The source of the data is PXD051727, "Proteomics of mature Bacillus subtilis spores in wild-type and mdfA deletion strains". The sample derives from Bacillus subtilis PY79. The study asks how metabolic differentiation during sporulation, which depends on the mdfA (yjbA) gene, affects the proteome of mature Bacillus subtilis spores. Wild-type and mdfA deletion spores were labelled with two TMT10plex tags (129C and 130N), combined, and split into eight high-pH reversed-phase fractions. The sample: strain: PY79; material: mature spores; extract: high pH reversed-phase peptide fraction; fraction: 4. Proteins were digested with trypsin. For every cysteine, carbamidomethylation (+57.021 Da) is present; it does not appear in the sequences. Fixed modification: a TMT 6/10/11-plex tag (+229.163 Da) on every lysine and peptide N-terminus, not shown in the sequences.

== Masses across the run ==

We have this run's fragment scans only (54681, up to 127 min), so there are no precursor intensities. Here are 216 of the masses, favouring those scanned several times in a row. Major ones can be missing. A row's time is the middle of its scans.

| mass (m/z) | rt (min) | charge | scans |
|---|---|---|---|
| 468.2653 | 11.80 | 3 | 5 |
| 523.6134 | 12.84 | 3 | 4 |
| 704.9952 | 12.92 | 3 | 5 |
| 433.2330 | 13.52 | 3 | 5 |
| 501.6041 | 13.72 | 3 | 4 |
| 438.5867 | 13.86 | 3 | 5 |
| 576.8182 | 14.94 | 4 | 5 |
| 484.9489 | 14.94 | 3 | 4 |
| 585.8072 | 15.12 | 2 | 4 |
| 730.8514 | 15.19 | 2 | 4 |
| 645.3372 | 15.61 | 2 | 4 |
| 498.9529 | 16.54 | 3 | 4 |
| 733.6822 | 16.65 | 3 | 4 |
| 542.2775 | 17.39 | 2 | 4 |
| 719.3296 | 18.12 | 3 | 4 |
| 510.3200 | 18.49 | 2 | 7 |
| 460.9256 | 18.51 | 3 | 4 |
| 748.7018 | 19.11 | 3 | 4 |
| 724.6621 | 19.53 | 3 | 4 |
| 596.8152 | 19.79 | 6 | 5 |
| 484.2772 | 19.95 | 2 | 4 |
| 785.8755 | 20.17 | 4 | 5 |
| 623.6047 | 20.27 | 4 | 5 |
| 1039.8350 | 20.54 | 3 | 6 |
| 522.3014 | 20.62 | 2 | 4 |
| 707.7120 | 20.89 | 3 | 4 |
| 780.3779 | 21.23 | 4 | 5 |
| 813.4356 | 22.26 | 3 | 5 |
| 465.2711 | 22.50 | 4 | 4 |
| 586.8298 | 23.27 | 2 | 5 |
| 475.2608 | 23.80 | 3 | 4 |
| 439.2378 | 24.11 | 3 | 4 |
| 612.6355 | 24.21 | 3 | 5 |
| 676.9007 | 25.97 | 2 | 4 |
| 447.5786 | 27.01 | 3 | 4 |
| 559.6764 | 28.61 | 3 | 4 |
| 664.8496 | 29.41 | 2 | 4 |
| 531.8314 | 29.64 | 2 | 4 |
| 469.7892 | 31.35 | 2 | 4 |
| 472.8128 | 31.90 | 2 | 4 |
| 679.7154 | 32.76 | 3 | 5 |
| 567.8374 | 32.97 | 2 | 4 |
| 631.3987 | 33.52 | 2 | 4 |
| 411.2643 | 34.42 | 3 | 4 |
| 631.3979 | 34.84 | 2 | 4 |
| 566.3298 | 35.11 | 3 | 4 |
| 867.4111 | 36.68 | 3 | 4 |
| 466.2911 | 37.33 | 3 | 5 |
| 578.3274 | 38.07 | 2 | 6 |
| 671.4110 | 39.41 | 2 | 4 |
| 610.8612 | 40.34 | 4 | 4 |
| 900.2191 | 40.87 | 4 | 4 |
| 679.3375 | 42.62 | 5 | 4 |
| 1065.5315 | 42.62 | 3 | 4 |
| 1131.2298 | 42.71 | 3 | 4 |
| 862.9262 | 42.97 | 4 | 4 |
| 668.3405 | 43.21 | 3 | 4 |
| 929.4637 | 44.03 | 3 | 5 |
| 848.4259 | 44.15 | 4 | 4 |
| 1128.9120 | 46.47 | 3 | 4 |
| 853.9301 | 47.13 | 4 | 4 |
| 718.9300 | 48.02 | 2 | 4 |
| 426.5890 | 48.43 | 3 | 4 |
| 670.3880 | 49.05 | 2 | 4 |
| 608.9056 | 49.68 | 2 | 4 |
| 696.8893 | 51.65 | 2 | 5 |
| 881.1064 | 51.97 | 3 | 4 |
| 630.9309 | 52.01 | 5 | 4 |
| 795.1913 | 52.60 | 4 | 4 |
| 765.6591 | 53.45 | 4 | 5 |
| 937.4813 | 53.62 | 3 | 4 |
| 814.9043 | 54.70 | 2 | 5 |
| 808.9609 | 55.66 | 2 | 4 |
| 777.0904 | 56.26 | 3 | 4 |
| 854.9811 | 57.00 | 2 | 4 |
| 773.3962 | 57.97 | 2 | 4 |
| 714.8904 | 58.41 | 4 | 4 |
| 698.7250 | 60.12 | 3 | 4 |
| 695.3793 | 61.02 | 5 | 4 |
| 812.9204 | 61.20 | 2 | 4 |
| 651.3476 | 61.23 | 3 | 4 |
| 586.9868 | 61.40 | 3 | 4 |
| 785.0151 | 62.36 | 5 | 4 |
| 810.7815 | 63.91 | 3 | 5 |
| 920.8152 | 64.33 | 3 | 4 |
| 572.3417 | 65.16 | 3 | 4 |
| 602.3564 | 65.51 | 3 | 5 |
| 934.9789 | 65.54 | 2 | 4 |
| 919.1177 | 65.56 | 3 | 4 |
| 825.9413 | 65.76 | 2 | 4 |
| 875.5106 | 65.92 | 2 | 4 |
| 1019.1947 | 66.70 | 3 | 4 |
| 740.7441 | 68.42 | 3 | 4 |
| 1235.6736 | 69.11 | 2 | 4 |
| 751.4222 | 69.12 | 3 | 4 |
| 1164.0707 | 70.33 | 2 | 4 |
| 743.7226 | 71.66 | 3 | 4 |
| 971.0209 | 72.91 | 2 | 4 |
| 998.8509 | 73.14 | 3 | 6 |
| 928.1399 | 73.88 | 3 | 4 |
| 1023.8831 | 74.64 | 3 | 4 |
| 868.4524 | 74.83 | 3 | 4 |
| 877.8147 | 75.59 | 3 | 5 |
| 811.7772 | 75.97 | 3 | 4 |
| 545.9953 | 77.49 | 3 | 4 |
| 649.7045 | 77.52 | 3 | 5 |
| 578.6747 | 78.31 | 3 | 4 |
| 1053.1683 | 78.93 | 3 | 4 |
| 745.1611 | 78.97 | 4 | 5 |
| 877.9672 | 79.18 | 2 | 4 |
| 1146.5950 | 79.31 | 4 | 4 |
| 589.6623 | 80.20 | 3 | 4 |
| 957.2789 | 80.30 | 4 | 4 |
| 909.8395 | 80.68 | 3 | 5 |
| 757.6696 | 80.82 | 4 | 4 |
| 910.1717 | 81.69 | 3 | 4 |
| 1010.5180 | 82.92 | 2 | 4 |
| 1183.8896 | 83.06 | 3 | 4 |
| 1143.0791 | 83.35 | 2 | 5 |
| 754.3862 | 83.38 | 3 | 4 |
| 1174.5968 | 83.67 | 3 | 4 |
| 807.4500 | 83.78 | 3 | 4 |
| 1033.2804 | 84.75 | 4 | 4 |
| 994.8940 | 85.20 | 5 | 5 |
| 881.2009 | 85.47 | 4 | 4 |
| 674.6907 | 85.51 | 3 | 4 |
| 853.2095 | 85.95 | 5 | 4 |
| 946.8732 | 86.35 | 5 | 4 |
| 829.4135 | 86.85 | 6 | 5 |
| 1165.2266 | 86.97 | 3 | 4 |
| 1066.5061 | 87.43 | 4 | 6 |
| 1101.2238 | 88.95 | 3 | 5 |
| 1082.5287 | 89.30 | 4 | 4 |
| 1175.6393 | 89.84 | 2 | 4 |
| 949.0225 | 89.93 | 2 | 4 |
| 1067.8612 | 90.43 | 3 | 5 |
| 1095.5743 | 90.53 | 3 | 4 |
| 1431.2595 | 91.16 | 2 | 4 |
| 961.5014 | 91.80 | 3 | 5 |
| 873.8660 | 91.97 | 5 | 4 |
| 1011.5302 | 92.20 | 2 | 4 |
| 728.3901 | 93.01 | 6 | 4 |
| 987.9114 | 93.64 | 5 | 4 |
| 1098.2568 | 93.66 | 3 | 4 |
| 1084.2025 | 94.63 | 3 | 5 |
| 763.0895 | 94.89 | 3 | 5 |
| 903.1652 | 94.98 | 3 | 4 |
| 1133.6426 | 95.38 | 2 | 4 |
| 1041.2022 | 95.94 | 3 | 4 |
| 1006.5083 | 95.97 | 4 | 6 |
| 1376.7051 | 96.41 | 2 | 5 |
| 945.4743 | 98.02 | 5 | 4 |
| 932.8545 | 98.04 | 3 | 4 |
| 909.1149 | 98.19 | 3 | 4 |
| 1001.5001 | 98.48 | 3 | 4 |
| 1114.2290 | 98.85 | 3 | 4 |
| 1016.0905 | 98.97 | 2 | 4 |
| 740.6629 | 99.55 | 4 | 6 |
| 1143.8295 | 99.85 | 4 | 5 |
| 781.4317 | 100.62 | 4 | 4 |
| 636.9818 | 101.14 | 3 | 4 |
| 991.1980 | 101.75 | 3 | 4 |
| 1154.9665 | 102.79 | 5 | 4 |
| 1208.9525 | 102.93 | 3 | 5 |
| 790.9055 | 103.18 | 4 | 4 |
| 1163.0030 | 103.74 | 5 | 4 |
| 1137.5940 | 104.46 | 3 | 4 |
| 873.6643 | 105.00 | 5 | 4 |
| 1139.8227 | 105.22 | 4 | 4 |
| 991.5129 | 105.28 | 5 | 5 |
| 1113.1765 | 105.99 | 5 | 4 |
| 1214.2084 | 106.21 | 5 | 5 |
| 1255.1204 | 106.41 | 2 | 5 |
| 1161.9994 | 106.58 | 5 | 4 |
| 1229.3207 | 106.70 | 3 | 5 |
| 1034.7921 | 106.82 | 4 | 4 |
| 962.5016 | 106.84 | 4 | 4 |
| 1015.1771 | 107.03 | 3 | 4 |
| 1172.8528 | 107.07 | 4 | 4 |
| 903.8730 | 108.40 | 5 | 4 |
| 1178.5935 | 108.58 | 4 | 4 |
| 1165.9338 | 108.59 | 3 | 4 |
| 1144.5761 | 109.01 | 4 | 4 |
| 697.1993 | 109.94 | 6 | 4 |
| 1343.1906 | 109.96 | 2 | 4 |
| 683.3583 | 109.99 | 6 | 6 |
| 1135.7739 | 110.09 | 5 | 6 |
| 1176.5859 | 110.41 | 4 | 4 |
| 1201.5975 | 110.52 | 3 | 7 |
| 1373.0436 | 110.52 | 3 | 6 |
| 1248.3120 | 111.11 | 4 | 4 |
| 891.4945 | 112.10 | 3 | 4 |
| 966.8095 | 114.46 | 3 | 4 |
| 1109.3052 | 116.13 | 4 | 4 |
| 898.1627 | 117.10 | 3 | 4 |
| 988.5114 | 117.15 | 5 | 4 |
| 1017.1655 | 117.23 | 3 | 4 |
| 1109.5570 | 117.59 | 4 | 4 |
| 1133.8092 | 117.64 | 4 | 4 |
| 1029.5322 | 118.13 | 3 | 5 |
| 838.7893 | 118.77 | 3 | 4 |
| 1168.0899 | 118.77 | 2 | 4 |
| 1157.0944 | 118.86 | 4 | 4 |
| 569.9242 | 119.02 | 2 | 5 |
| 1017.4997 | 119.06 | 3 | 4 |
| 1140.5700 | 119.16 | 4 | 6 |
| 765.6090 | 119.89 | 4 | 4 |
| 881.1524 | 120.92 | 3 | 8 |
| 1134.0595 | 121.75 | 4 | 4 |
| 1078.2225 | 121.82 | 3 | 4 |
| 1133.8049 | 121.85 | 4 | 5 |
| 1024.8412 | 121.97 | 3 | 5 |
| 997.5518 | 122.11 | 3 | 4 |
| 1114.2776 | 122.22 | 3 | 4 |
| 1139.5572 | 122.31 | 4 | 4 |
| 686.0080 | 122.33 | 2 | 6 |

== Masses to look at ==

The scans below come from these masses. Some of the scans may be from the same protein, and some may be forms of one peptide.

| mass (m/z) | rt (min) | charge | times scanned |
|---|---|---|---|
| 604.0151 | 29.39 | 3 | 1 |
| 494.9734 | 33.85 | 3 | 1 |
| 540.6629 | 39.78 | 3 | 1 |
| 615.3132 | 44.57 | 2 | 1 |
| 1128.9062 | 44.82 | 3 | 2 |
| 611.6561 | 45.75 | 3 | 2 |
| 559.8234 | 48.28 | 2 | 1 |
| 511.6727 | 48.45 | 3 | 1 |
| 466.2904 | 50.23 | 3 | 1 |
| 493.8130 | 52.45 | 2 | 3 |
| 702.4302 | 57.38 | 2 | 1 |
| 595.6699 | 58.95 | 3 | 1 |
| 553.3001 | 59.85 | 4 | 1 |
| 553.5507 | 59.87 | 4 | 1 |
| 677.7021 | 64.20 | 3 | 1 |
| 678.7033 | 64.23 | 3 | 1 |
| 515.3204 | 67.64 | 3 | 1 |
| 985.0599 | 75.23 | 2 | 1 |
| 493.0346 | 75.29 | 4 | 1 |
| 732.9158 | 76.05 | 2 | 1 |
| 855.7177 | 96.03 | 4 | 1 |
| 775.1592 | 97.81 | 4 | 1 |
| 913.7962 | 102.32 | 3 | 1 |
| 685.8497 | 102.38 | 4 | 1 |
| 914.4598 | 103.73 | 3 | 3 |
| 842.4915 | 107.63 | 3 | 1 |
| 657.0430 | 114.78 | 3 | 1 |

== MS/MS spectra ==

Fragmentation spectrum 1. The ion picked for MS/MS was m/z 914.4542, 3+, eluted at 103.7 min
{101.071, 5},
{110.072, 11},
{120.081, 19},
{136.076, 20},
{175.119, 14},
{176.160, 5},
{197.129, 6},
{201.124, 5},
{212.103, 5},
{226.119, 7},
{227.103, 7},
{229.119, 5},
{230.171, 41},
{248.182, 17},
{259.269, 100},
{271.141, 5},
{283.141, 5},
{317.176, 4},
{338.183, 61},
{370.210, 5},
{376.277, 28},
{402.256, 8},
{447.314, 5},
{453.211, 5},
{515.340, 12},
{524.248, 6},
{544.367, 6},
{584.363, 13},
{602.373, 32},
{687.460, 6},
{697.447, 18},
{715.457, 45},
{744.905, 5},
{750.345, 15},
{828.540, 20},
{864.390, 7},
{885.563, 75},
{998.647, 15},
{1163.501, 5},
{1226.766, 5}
Assigned peaks:
* 136.076 = immonium Y
* 175.119 = y1
* 201.124 = internal IS
* 212.103 = internal NP
* 227.103 = internal PE
* 229.119 = internal LD
* 230.171 = tag ion
* 338.183 = y2
* 402.256 = b2
* 453.211 = y3
* 515.340 = b3
* 524.248 = y4
* 584.363 = b4-H2O
* 602.373 = b4
* 687.460 = a5
* 697.447 = b5-H2O
* 715.457 = b5
* 750.345 = y6
* 828.540 = b6
* 864.390 = y7
* 885.563 = b7
* 998.647 = b8
* 1163.501 = y10-CH4SO
* 1226.766 = b10
Potential peptides:
* TAISLLGLLDSEADTM[Oxidation]NPEAN[Deamidated]YR selected as M+1 [85%]
Source protein: Citrate synthase 2 (citZ, P39120)

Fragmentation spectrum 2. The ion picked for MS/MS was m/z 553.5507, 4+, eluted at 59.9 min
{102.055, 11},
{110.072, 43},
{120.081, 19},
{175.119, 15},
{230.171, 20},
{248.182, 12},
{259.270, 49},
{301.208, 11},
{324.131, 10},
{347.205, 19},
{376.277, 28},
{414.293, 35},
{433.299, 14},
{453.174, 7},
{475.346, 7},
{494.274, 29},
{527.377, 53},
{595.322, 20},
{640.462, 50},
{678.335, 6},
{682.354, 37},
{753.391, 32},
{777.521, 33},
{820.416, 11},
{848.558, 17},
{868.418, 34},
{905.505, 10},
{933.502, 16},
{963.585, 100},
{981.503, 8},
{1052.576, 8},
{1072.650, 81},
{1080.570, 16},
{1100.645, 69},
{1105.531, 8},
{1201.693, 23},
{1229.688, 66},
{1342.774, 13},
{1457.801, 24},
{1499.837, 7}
Assigned peaks:
* 102.055 = immonium E
* 110.072 = immonium H
* 120.081 = immonium F
* 175.119 = y1
* 230.171 = tag ion
* 301.208 = b1
* 324.131 = internal HAD
* 347.205 = y3
* 414.293 = b2
* 453.174 = internal ADHE
* 494.274 = y4
* 527.377 = b3
* 595.322 = y5
* 640.462 = b4
* 682.354 = y6
* 753.391 = y7
* 777.521 = b5
* 848.558 = b6
* 868.418 = y8
* 963.585 = b7
* 981.503 = y9
* 1072.650 = a8
* 1100.645 = b8
* 1201.693 = a9
* 1229.688 = b9
* 1342.774 = b10
* 1457.801 = b11
Potential peptides:
* ALILHADHELN[Deamidated]ASTFTAR selected as M+1 [90%]
Source protein: Citrate synthase 2 (citZ, P39120)

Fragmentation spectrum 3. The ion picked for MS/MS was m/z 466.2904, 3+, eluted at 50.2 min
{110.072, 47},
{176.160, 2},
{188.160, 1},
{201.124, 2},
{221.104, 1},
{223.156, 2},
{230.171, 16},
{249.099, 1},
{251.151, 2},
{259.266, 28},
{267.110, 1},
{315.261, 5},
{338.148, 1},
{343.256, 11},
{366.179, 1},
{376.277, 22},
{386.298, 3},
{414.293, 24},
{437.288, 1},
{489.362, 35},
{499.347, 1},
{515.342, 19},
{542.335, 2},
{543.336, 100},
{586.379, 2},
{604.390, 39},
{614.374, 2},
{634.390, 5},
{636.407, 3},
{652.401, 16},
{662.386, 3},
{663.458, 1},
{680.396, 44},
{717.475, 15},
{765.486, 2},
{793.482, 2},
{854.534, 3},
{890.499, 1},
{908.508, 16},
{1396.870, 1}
Assigned peaks:
* 110.072 = immonium H
* 223.156 = internal HL-CO
* 230.171 = tag ion
* 249.099 = internal EH-H2O
* 251.151 = internal HL
* 267.110 = internal EH
* 315.261 = a1
* 338.148 = internal AEH
* 343.256 = b1
* 366.179 = internal HLD
* 376.277 = y1
* 386.298 = a2
* 414.293 = b2
* 489.362 = y2
* 515.342 = a3
* 543.336 = b3
* 586.379 = y3-H2O
* 604.390 = y3
* 652.401 = a4
* 662.386 = b4-H2O
* 680.396 = b4
* 717.475 = y4
* 765.486 = a5
* 793.482 = b5
* 854.534 = y5
* 890.499 = b6-H2O
* 908.508 = b6
* 1396.870 = prec
Potential peptides:
* LAEHLDLK [99%]
Source protein: Probable ATP-dependent helicase YpvA (ypvA, P50831)

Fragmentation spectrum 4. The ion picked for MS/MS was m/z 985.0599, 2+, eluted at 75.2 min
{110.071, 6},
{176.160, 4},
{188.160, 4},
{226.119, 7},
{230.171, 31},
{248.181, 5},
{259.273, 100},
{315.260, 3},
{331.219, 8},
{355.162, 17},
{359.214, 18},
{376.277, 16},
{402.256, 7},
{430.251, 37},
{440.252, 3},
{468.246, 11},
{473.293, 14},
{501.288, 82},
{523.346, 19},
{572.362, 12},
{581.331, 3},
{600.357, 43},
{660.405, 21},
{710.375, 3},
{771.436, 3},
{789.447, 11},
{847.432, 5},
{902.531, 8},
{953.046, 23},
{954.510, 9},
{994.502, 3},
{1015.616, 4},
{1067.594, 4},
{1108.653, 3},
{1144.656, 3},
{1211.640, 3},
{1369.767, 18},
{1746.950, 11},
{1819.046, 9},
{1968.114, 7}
Assigned peaks:
* 110.071 = immonium H
* 226.119 = internal PQ
* 230.171 = tag ion
* 331.219 = a1
* 355.162 = internal PQE
* 359.214 = b1
* 376.277 = y1
* 402.256 = a2
* 430.251 = b2
* 468.246 = internal PQEI
* 473.293 = a3
* 501.288 = b3
* 523.346 = y2
* 572.362 = a4
* 581.331 = internal PQEII
* 600.357 = b4
* 660.405 = y3
* 710.375 = internal PQEIIE
* 771.436 = y4-H2O
* 789.447 = y4
* 902.531 = y5
* 954.510 = b7
* 1015.616 = y6
* 1067.594 = b8
* 1144.656 = y7
* 1369.767 = y9
Potential peptides:
* EAAVPQEIIEHFK [99%]
Source protein: Citrate synthase 2 (citZ, P39120)

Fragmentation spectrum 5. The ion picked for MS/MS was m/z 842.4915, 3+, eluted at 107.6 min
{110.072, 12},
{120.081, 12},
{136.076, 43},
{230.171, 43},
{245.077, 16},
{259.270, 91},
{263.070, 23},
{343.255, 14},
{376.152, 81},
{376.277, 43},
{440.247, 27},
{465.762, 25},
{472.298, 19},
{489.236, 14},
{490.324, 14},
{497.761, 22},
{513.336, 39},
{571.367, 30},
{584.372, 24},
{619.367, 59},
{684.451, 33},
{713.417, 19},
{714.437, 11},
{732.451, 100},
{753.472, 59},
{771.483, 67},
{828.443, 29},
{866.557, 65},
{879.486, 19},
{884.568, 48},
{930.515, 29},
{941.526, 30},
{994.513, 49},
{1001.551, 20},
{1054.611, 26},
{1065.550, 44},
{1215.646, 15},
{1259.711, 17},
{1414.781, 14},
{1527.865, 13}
Assigned peaks:
* 110.072 = immonium H
* 136.076 = immonium Y
* 230.171 = tag ion
* 245.077 = internal DE
* 376.152 = internal PYD
* 376.277 = y1
* 472.298 = b2
* 489.236 = internal IPYD
* 513.336 = y2
* 571.367 = b3
* 584.372 = y3
* 684.451 = b4
* 713.417 = y4
* 753.472 = b5-H2O
* 771.483 = b5
* 828.443 = y5
* 866.557 = b6-H2O
* 884.568 = b6
* 941.526 = y6
* 1054.611 = y7
* 1259.711 = b9
Potential peptides:
* EIVLSIPYDLVIIDEAHK [98%]
Source protein: Uncharacterized ATP-dependent helicase YqhH (yqhH, P54509)

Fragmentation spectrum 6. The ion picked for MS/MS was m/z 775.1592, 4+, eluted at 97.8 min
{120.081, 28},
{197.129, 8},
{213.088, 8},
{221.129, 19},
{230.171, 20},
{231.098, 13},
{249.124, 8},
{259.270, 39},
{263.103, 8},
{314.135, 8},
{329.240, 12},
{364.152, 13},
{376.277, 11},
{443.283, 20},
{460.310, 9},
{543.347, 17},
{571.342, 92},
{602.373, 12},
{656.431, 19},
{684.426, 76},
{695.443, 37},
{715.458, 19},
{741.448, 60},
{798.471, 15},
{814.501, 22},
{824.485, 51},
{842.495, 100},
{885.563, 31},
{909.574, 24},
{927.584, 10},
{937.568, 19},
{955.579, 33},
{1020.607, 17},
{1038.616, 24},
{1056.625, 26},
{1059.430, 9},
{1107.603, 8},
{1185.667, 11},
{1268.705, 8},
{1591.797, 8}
Assigned peaks:
* 230.171 = tag ion
* 376.277 = y1
* 602.373 = b4
* 695.443 = y3
* 715.458 = b5
* 885.563 = b7
* 1107.603 = y7
* 1591.797 = y12-CH4SO
Potential peptides:
* TAISLLGLLDSEADTM[Oxidation]NPEAN[Deamidated]YRK [90%]
Source protein: Citrate synthase 2 (citZ, P39120)

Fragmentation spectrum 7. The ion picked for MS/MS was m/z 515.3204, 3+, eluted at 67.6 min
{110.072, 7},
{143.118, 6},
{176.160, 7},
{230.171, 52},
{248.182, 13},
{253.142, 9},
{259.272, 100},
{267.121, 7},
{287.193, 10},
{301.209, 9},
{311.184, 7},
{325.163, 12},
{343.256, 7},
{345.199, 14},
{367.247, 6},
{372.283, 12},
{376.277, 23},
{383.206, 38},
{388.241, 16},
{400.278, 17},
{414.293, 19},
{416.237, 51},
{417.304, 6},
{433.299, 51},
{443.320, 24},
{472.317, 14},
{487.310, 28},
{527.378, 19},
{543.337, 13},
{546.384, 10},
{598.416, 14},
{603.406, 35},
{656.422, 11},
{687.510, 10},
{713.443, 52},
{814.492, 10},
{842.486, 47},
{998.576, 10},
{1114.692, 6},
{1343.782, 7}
Assigned peaks:
* 230.171 = tag ion
* 301.209 = b1
* 376.277 = y1
* 414.293 = b2
* 433.299 = y2
* 527.378 = b3
* 546.384 = y3
* 598.416 = b4
* 603.406 = y4
* 713.443 = b5
* 814.492 = y6-NH3
* 842.486 = b6
* 998.576 = b8
Potential peptides:
* AILADEVGLGK [99%]
Source protein: Uncharacterized ATP-dependent helicase YqhH (yqhH, P54509)

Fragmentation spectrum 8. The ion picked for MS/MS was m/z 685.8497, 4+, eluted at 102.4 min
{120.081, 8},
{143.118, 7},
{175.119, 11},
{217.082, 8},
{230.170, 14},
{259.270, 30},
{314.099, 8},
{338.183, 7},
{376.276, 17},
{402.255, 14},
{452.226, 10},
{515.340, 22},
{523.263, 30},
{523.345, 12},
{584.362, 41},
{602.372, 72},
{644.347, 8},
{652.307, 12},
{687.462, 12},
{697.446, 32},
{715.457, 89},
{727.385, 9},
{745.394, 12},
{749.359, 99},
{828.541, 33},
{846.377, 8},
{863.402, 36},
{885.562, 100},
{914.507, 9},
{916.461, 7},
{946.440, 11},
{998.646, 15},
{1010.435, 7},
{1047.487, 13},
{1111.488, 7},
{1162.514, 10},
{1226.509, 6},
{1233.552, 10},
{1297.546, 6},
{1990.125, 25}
Assigned peaks:
* 175.119 = y1
* 217.082 = internal SE
* 230.170 = tag ion
* 338.183 = y2
* 402.255 = b2
* 452.226 = y3
* 515.340 = b3
* 523.263 = y4
* 584.362 = b4-H2O
* 602.372 = b4
* 652.307 = y5
* 687.462 = a5
* 697.446 = b5-H2O
* 715.457 = b5
* 749.359 = y6
* 828.541 = b6
* 846.377 = y7-NH3
* 863.402 = y7
* 885.562 = b7
* 946.440 = y8-CH4SO
* 998.646 = b8
* 1010.435 = y8
* 1047.487 = y9-CH4SO
* 1111.488 = y9
* 1162.514 = y10-CH4SO
* 1226.509 = y10
* 1233.552 = y11-CH4SO
* 1297.546 = y11
Potential peptides:
* TAISLLGLLDSEADTM[Oxidation]NPEANYR selected as M+1 [99%]
Source protein: Citrate synthase 2 (citZ, P39120)

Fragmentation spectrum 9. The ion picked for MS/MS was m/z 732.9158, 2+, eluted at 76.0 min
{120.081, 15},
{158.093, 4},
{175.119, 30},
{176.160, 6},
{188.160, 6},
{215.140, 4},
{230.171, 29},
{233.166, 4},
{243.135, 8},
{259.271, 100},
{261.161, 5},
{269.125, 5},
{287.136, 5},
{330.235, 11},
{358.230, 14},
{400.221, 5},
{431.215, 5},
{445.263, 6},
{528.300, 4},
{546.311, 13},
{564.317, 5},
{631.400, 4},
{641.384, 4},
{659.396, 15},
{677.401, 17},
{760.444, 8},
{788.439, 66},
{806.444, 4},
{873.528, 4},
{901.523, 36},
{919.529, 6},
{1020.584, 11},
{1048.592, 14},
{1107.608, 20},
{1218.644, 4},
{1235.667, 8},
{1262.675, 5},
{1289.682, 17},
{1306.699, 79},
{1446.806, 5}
Assigned peaks:
* 120.081 = immonium F
* 158.093 = y1-NH3
* 175.119 = y1
* 215.140 = internal TL
* 230.171 = tag ion
* 233.166 = internal LF-CO
* 243.135 = internal LE
* 261.161 = internal LF
* 287.136 = y2-NH3
* 330.235 = a1
* 358.230 = b1
* 400.221 = y3-NH3
* 431.215 = internal STLE
* 445.263 = b2
* 528.300 = b3-H2O
* 546.311 = b3
* 564.317 = y4
* 631.400 = a4
* 641.384 = b4-H2O
* 659.396 = b4
* 677.401 = y5
* 760.444 = a5
* 788.439 = b5
* 806.444 = y6
* 873.528 = a6
* 901.523 = b6
* 919.529 = y7
* 1020.584 = y8
* 1048.592 = b7
* 1107.608 = y9
Potential peptides:
* QSTLELFLER [99%]
Source protein: Probable ATP-dependent helicase YpvA (ypvA, P50831)

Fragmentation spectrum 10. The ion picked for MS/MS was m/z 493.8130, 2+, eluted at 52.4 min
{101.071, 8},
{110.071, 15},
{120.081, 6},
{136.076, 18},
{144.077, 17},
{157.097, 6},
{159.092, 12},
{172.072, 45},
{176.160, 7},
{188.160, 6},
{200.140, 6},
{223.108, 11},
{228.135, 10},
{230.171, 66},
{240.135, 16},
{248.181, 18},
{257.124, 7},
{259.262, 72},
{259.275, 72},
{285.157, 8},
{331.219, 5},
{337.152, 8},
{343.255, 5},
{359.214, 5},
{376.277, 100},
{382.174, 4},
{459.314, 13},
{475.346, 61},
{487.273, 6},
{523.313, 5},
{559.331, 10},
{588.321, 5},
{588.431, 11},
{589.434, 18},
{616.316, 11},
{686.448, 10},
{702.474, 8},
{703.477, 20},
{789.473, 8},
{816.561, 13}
Assigned peaks: none made
Potential peptides: unassigned

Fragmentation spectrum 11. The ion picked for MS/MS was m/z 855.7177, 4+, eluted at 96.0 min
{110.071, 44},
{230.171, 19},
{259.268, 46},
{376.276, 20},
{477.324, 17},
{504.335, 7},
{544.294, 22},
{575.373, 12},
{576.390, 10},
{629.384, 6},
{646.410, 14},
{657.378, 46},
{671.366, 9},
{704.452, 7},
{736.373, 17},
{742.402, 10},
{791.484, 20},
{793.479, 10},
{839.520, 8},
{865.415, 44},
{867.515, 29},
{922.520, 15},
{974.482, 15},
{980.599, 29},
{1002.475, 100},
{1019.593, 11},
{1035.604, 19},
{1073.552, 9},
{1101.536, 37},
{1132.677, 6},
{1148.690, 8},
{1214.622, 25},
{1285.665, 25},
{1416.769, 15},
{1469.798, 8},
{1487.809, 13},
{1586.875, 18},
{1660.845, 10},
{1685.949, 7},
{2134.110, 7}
Assigned peaks:
* 110.071 = immonium H
* 230.171 = tag ion
* 376.276 = y1
* 504.335 = y2
* 544.294 = b3
* 575.373 = y3
* 629.384 = y4-NH3
* 646.410 = y4
* 657.378 = b4
* 793.479 = y5
* 839.520 = a6
* 867.515 = b6
* 922.520 = y6
* 980.599 = b7
* 1035.604 = y7
* 1148.690 = y8
* 1416.769 = b11
* 1469.798 = b12-H2O
* 1487.809 = b12
* 1586.875 = b13
* 1685.949 = b14
* 2134.110 = b18
Potential peptides:
* EGQLPLLPDHSAVVFDEGHLLEFAAQK selected as M+1 [99%]
Source protein: Probable ATP-dependent helicase YpvA (ypvA, P50831)

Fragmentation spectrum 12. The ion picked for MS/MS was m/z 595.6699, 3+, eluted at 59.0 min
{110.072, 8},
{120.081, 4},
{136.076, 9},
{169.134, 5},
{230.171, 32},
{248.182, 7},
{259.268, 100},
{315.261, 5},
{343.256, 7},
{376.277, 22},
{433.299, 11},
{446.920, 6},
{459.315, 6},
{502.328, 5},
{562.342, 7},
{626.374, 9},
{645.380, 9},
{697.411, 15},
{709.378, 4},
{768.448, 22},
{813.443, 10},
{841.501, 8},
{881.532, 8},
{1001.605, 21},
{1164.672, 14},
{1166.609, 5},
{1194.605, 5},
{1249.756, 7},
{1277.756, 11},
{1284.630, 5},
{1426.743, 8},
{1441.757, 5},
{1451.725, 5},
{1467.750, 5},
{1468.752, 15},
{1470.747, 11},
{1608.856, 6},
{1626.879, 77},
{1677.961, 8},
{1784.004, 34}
Assigned peaks: none made
Potential peptides: unknown

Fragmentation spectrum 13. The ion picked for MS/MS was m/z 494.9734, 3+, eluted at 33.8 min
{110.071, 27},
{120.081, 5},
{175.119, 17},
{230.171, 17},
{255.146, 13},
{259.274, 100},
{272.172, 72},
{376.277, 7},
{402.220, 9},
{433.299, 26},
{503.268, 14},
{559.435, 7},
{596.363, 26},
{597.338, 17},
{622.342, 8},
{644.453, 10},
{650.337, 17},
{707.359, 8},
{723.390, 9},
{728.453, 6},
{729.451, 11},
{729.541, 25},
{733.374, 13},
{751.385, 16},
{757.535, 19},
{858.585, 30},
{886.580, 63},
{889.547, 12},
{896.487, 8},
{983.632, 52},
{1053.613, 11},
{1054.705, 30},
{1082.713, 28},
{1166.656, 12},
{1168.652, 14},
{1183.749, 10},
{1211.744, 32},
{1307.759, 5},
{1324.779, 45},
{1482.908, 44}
Assigned peaks:
* 175.119 = y1
* 230.171 = tag ion
* 255.146 = y2-NH3
* 272.172 = y2
* 559.435 = a1
* 597.338 = y5
* 644.453 = b2
* 729.541 = a3
* 757.535 = b3
* 858.585 = a4
* 886.580 = b4
* 896.487 = y8
* 983.632 = b5
* 1183.749 = a7
* 1211.744 = b7
* 1482.908 = prec
Potential peptides:
* KGLEPVEPR [99%]
Source protein: Citrate synthase 2 (citZ, P39120)

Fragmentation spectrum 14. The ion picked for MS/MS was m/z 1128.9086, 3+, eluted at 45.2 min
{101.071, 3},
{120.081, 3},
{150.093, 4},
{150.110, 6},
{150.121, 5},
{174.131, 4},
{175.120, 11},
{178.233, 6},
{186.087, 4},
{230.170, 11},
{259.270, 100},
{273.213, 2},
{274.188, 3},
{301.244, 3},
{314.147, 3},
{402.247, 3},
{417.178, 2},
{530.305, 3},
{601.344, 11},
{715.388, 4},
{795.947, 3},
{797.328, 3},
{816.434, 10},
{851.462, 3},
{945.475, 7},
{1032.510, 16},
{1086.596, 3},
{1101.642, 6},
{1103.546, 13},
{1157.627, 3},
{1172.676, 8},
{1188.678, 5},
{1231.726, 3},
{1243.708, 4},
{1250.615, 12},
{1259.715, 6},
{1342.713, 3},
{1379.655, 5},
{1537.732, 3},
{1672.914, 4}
Assigned peaks:
* 101.071 = immonium Q
* 120.081 = immonium F
* 175.120 = y1
* 230.170 = tag ion
* 274.188 = y2
* 314.147 = internal QGQ
* 402.247 = y3
* 530.305 = y4
* 601.344 = y5
* 715.388 = y6
* 816.434 = y7
* 945.475 = y8
* 1032.510 = y9
* 1103.546 = y10
* 1172.676 = b6
* 1243.708 = b7
* 1250.615 = y11
* 1379.655 = y12
* 1537.732 = y14
Potential peptides:
* KQNQQSASGQGQFGTEFASETNAQQVR [75%]

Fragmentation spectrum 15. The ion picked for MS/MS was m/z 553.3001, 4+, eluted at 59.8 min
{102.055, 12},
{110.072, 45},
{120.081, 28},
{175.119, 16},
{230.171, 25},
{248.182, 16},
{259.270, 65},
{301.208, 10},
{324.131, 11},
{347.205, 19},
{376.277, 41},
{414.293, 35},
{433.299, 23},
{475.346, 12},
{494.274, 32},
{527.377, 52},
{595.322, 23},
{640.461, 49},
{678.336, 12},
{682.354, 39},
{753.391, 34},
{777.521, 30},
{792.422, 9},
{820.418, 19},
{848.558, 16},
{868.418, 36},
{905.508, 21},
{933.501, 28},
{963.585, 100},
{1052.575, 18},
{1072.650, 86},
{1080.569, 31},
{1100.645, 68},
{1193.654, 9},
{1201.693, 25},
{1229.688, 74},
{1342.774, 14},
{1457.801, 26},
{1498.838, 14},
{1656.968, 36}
Assigned peaks:
* 102.055 = immonium E
* 110.072 = immonium H
* 120.081 = immonium F
* 175.119 = y1
* 230.171 = tag ion
* 301.208 = b1
* 324.131 = internal HAD
* 347.205 = y3
* 414.293 = b2
* 494.274 = y4
* 527.377 = b3
* 595.322 = y5
* 640.461 = b4
* 682.354 = y6
* 753.391 = y7
* 777.521 = b5
* 848.558 = b6
* 868.418 = y8
* 963.585 = b7
* 1072.650 = a8
* 1100.645 = b8
* 1201.693 = a9
* 1229.688 = b9
* 1342.774 = b10
* 1457.801 = b11
Potential peptides:
* ALILHADHELN[Deamidated]ASTFTAR [99%]
Source protein: Citrate synthase 2 (citZ, P39120)

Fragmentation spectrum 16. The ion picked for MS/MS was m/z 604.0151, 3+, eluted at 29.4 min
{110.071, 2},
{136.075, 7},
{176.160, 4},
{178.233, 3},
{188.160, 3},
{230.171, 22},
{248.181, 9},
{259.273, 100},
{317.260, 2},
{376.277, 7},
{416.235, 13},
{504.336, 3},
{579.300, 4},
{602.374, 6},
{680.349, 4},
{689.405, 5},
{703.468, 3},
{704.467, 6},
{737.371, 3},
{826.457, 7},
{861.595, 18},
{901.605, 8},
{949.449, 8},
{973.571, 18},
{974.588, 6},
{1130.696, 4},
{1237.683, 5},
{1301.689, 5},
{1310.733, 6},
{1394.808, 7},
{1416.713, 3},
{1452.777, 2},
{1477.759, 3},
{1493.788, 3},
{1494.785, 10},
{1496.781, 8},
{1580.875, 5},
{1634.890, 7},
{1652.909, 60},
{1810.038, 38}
Assigned peaks:
* 136.075 = immonium Y
* 230.171 = tag ion
* 376.277 = y1
* 416.235 = b2
* 504.336 = y2
* 579.300 = b3
* 680.349 = b4
* 737.371 = b5
* 861.595 = y3
* 949.449 = b7
* 1130.696 = y6
* 1394.808 = y8
* 1810.038 = prec
Potential peptides:
* ADYTGPDKQK [99%]
Source protein: Citrate synthase 2 (citZ, P39120)

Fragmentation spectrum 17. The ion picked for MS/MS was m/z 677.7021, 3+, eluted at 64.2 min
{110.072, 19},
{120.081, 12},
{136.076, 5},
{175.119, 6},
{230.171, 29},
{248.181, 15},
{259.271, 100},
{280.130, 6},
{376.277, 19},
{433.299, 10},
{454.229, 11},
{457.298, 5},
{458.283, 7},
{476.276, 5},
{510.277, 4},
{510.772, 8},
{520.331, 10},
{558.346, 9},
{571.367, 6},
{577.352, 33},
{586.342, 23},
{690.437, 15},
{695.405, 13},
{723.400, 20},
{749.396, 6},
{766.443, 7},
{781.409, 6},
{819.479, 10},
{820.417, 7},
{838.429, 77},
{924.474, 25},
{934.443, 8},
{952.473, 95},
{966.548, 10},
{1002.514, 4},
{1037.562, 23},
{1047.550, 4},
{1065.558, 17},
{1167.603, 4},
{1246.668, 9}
Assigned peaks:
* 110.072 = immonium H
* 120.081 = immonium F
* 230.171 = tag ion
* 376.277 = y1
* 433.299 = y2
* 457.298 = b2
* 520.331 = y3
* 558.346 = a3
* 577.352 = y4
* 586.342 = b3
* 690.437 = y5
* 695.405 = a4
* 723.400 = b4
* 819.479 = y6
* 820.417 = b5-H2O
* 838.429 = b5
* 924.474 = a6
* 952.473 = b6
* 966.548 = y7
* 1037.562 = a7
* 1047.550 = b7-H2O
* 1065.558 = b7
Potential peptides:
* LNEHDNIFEIGSGK [99%]
Source protein: rRNA adenine N-6-methyltransferase (ermC', P13956)

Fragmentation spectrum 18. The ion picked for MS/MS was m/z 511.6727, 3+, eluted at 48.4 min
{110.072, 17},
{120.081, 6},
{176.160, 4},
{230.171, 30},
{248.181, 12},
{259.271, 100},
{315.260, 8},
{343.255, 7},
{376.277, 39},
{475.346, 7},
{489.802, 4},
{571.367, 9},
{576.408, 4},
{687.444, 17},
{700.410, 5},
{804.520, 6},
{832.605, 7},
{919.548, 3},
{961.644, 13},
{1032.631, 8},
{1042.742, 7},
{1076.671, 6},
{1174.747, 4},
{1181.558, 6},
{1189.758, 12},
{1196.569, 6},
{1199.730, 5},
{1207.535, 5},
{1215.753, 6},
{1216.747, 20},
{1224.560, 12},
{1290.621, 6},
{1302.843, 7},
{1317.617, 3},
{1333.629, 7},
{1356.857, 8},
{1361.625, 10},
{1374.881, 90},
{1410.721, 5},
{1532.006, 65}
Assigned peaks:
* 230.171 = tag ion
* 315.260 = a1
* 343.255 = b1
* 376.277 = y1
* 475.346 = y2
* 571.367 = b3
* 700.410 = b4
* 832.605 = y3
* 961.644 = y4
* 1076.671 = y5
* 1189.758 = y6
* 1532.006 = prec
Potential peptides:
* LIDEKVK selected as M+1 [65%]
* IIDEVKK selected as M+1 [20%]
The fragments do not clearly separate these candidates.

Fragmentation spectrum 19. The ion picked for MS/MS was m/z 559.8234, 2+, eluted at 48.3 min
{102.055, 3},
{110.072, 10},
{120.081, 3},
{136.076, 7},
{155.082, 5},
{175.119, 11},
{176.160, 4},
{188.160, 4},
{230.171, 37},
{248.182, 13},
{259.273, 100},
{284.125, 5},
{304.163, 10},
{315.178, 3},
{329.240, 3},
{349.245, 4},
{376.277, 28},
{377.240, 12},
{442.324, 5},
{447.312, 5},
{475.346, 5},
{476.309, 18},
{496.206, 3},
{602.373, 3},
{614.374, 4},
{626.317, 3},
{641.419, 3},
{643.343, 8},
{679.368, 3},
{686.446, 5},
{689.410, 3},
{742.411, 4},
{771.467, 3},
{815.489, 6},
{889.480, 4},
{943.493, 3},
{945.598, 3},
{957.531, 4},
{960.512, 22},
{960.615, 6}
Assigned peaks:
* 102.055 = immonium E
* 120.081 = immonium F
* 175.119 = y1
* 230.171 = tag ion
* 304.163 = y2
* 349.245 = a1
* 377.240 = b1
* 476.309 = b2
* 626.317 = y5-NH3
* 643.343 = y5
* 686.446 = b4
* 742.411 = y6
* 815.489 = b5
Potential peptides:
* FVPIEER [99%]
Source protein: Citrate synthase 2 (citZ, P39120)

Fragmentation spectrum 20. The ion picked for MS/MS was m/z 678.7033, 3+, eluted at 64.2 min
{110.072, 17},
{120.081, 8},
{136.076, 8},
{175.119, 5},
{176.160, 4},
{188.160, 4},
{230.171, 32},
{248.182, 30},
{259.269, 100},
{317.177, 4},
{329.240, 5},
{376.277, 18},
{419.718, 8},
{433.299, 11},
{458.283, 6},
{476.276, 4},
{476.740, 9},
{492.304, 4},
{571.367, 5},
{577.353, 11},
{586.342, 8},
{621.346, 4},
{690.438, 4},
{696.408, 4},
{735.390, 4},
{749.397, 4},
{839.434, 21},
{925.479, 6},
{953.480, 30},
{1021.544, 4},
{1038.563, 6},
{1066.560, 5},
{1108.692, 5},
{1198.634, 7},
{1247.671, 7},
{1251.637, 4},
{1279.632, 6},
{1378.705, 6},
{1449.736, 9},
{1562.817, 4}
Assigned peaks:
* 110.072 = immonium H
* 120.081 = immonium F
* 230.171 = tag ion
* 376.277 = y1
* 419.718 = b5^2+
* 433.299 = y2
* 476.740 = b6^2+
* 577.353 = y4
* 586.342 = b3
* 690.438 = y5
Potential peptides:
* LNEHDNIFEIGSGK selected as M+3 [99%]
Source protein: rRNA adenine N-6-methyltransferase (ermC', P13956)

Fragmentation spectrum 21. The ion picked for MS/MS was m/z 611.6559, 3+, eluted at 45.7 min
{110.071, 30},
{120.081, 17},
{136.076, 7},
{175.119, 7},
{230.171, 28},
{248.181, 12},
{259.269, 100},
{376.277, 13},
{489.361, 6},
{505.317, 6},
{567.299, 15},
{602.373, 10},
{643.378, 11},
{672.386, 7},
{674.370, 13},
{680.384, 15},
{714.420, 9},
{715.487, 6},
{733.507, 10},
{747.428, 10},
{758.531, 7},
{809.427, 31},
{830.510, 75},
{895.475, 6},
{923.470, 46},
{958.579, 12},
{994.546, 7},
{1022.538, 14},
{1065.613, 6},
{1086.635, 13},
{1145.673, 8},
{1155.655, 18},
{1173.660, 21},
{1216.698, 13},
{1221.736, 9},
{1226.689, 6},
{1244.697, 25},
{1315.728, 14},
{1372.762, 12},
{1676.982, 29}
Assigned peaks:
* 110.071 = immonium H
* 136.076 = immonium Y
* 175.119 = y1
* 230.171 = tag ion
* 567.299 = b3
* 674.370 = y6
* 680.384 = b4
* 747.428 = y7-CH4SO
* 809.427 = b5
* 895.475 = a6
* 923.470 = b6
* 994.546 = a7
* 1022.538 = b7
Potential peptides:
* SYSLENVHPM[Oxidation]AALR [99%]
Source protein: Citrate synthase 2 (citZ, P39120)

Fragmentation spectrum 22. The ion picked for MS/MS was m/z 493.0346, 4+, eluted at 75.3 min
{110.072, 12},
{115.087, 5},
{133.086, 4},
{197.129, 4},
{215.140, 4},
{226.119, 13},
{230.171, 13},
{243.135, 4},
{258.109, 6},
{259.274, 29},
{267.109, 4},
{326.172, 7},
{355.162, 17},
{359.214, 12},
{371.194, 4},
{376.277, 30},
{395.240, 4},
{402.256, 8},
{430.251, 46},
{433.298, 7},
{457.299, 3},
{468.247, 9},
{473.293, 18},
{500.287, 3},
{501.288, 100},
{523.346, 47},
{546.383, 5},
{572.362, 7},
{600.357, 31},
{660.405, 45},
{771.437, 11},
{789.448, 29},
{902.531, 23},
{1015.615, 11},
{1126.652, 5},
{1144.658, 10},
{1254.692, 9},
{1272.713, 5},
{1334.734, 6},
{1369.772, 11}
The same neutral mass as scan 4, at another charge and at about the same time. The peaks in common include that scan's y1, y2, y3, y4, y5, y6, y7 and y9.
Assigned peaks:
* 110.072 = immonium H
* 197.129 = internal VP
* 215.140 = internal EI-CO
* 226.119 = internal PQ
* 230.171 = tag ion
* 243.135 = internal EI
* 258.109 = internal QE
* 267.109 = internal EH
* 355.162 = internal PQE
* 359.214 = b1
* 371.194 = internal QEI
* 376.277 = y1
* 402.256 = a2
* 430.251 = b2
* 468.247 = internal PQEI
* 473.293 = a3
* 501.288 = b3
* 523.346 = y2
* 572.362 = a4
* 600.357 = b4
* 660.405 = y3
* 771.437 = y4-H2O
* 789.448 = y4
* 902.531 = y5
* 1015.615 = y6
* 1126.652 = y7-H2O
* 1144.658 = y7
* 1272.713 = y8
* 1369.772 = y9
Potential peptides:
* EAAVPQEIIEHFK [99%]
Source protein: Citrate synthase 2 (citZ, P39120)

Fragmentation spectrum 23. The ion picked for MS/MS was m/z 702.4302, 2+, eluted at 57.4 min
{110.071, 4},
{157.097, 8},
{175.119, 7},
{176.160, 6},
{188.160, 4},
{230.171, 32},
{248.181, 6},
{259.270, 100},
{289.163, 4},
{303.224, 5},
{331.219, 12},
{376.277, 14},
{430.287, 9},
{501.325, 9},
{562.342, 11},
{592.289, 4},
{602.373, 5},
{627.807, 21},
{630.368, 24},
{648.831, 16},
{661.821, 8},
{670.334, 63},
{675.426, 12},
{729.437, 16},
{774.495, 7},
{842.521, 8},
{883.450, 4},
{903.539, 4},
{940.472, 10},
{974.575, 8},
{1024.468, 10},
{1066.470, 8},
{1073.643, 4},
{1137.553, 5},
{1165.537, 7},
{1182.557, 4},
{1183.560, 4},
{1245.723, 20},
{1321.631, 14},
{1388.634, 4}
Assigned peaks:
* 230.171 = tag ion
* 303.224 = a1
* 331.219 = b1
* 376.277 = y1
* 430.287 = b2
* 501.325 = b3
* 562.342 = y3
* 602.373 = a4
* 630.368 = b4
* 675.426 = y4
* 729.437 = b5
* 774.495 = y5
* 842.521 = b6
* 903.539 = y6
* 974.575 = y7
* 1073.643 = y8
Potential peptides:
* TVAEVLGEK [99%]
Source protein: Probable ATP-dependent helicase YpvA (ypvA, P50831)

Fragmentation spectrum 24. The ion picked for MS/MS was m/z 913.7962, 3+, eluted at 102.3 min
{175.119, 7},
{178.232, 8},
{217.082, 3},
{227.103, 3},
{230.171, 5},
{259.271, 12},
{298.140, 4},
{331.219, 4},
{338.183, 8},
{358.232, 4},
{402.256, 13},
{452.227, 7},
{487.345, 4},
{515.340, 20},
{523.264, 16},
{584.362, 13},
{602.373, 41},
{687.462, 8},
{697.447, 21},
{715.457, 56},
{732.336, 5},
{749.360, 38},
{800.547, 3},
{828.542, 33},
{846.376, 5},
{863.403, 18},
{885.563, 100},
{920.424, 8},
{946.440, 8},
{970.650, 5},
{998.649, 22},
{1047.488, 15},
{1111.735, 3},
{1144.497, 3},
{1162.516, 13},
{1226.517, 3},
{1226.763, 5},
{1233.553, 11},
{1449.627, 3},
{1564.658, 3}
Compared with scan 6, the neutral mass is about 358.24 Da lighter. The peaks in common include scan 6's b4, b5 and b7. Shifted by that mass: scan 6's y7 to 749.360 (y6 here).
Assigned peaks:
* 175.119 = y1
* 217.082 = internal SE
* 227.103 = internal PE
* 230.171 = tag ion
* 298.140 = internal PEA
* 331.219 = b1
* 338.183 = y2
* 402.256 = b2
* 452.227 = y3
* 487.345 = a3
* 515.340 = b3
* 523.264 = y4
* 584.362 = b4-H2O
* 602.373 = b4
* 687.462 = a5
* 697.447 = b5-H2O
* 715.457 = b5
* 732.336 = y6-NH3
* 749.360 = y6
* 800.547 = a6
* 828.542 = b6
* 846.376 = y7-NH3
* 863.403 = y7
* 885.563 = b7
* 946.440 = y8-CH4SO
* 970.650 = a8
* 998.649 = b8
* 1047.488 = y9-CH4SO
* 1111.735 = b9
* 1162.516 = y10-CH4SO
* 1226.517 = y10
* 1226.763 = b10
* 1233.553 = y11-CH4SO
* 1449.627 = y13-CH4SO
* 1564.658 = y14-CH4SO
Potential peptides:
* TAISLLGLLDSEADTM[Oxidation]NPEANYR [99%]
Source protein: Citrate synthase 2 (citZ, P39120)

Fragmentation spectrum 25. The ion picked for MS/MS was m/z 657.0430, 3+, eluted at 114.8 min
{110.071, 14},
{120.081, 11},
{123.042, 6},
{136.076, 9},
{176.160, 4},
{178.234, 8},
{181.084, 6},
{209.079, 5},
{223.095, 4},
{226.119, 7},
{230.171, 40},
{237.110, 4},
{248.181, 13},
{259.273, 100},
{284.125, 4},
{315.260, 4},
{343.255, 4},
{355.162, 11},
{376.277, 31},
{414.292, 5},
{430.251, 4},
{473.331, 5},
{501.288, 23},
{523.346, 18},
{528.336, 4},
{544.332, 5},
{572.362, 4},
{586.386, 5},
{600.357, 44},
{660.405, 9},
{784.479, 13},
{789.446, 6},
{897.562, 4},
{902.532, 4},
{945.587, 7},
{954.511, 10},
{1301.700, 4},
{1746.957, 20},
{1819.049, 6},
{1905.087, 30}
The same neutral mass as scan 4, in a different charge state, but 40 min later. The peaks in common include that scan's b3, b4, b7, y1, y2, y3, y4 and y5.
Assigned peaks:
* 110.071 = immonium H
* 120.081 = immonium F
* 230.171 = tag ion
* 355.162 = internal PQE
* 376.277 = y1
* 430.251 = b2
* 501.288 = b3
* 523.346 = y2
* 572.362 = a4
* 600.357 = b4
* 660.405 = y3
* 789.446 = y4
* 902.532 = y5
* 954.511 = b7
Potential peptides:
* EAAVPQEIIEHFK [99%]
Source protein: Citrate synthase 2 (citZ, P39120)

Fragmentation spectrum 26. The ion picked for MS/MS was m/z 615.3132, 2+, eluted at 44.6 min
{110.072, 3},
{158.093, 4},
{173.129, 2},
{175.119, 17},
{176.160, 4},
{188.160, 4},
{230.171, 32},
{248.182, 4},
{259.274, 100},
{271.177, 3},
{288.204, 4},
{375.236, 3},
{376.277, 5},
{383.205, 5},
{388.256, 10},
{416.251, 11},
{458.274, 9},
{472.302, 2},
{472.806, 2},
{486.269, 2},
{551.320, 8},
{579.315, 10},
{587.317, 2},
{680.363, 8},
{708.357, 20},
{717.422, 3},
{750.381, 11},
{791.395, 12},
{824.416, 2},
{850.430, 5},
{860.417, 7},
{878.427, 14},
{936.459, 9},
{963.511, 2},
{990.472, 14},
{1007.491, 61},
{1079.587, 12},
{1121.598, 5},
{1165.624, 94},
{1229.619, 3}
Assigned peaks:
* 158.093 = y1-NH3
* 175.119 = y1
* 230.171 = tag ion
* 271.177 = y2-NH3
* 288.204 = y2
* 375.236 = y3
* 388.256 = a1
* 416.251 = b1
* 458.274 = y4-CH4SO
* 551.320 = a2
* 579.315 = b2
* 587.317 = y5-CH4SO
* 680.363 = a3
* 708.357 = b3
* 750.381 = y6-CH4SO
* 791.395 = b4-CH4SO
* 878.427 = b5-CH4SO
* 1229.619 = prec
Potential peptides:
* WYEM[Oxidation]SIR [99%]
Source protein: Citrate synthase 2 (citZ, P39120)

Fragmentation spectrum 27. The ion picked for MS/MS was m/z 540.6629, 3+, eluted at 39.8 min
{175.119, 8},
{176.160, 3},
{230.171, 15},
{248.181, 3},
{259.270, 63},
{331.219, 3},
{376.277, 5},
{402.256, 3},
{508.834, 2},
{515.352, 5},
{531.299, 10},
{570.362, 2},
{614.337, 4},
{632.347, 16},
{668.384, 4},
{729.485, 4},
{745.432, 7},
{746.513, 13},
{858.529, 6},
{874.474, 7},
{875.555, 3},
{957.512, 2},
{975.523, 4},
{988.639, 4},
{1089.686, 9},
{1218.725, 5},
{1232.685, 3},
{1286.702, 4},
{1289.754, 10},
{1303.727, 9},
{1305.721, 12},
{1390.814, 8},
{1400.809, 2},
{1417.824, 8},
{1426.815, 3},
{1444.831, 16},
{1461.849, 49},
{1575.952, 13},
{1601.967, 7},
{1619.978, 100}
Assigned peaks:
* 175.119 = y1
* 230.171 = tag ion
* 331.219 = b1
* 402.256 = b2
* 515.352 = y2-NH3
* 531.299 = b3
* 614.337 = b4-H2O
* 632.347 = b4
* 729.485 = y4-NH3
* 745.432 = b5
* 746.513 = y4
* 858.529 = y5-NH3
* 874.474 = b6
* 875.555 = y5
* 957.512 = b7-H2O
* 975.523 = b7
* 988.639 = y6
* 1089.686 = y7
* 1218.725 = y8
* 1619.978 = prec
Potential peptides:
* TAETIETIKR [99%]
Source protein: Probable ATP-dependent helicase YpvA (ypvA, P50831)

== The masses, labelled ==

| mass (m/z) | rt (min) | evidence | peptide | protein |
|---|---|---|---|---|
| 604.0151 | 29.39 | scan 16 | ADYTGPDKQK | citZ |
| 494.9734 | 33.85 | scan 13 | KGLEPVEPR | citZ |
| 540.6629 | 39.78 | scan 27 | TAETIETIKR | ypvA |
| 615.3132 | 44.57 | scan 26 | WYEM[Oxidation]SIR | citZ |
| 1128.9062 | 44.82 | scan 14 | KQNQQSASGQGQFGTEFASETNAQQVR (uncertain) | - |
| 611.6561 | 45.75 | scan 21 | SYSLENVHPM[Oxidation]AALR | citZ |
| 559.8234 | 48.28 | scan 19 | FVPIEER | citZ |
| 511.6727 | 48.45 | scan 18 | LIDEKVK selected as M+1 (uncertain) | - |
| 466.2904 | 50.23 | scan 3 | LAEHLDLK | ypvA |
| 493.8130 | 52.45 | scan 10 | no label | - |
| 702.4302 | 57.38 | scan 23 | TVAEVLGEK | ypvA |
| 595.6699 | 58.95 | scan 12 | no label | - |
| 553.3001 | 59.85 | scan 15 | ALILHADHELN[Deamidated]ASTFTAR | citZ |
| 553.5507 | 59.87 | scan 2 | ALILHADHELN[Deamidated]ASTFTAR selected as M+1 | citZ |
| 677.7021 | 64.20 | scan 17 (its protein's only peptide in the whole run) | LNEHDNIFEIGSGK | ermC' (rests on one peptide) |
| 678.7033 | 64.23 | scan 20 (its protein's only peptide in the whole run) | LNEHDNIFEIGSGK selected as M+3 | ermC' (rests on one peptide) |
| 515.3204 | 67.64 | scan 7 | AILADEVGLGK | yqhH |
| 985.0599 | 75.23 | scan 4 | EAAVPQEIIEHFK | citZ |
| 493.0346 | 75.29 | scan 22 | EAAVPQEIIEHFK | citZ |
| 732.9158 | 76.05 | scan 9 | QSTLELFLER | ypvA |
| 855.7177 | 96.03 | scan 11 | EGQLPLLPDHSAVVFDEGHLLEFAAQK selected as M+1 | ypvA |
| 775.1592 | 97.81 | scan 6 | TAISLLGLLDSEADTM[Oxidation]NPEAN[Deamidated]YRK | citZ |
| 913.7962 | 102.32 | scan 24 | TAISLLGLLDSEADTM[Oxidation]NPEANYR | citZ |
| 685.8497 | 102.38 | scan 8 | TAISLLGLLDSEADTM[Oxidation]NPEANYR selected as M+1 | citZ |
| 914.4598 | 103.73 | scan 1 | TAISLLGLLDSEADTM[Oxidation]NPEAN[Deamidated]YR selected as M+1 | citZ |
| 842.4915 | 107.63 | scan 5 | EIVLSIPYDLVIIDEAHK | yqhH |
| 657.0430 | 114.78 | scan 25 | EAAVPQEIIEHFK | citZ |

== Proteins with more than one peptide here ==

- Scans 1, 2, 4, 6, 8, 13, 15, 16, 19, 21, 22, 24, 25 and 26: 9 peptides of Citrate synthase 2 (citZ, P39120). These scans cover residues 69-119, 139-147, 176-193, 286-292 and 355-371 of its 372 residues.
- Scans 3, 9, 11, 23 and 27: 5 peptides of Probable ATP-dependent helicase YpvA (ypvA, P50831). These scans cover residues 112-119, 242-268, 276-285, 406-414 and 478-487 of its 641 residues.
- Scans 5 and 7: 2 peptides of Uncharacterized ATP-dependent helicase YqhH (yqhH, P54509). These scans cover residues 79-89 and 162-179 of its 557 residues.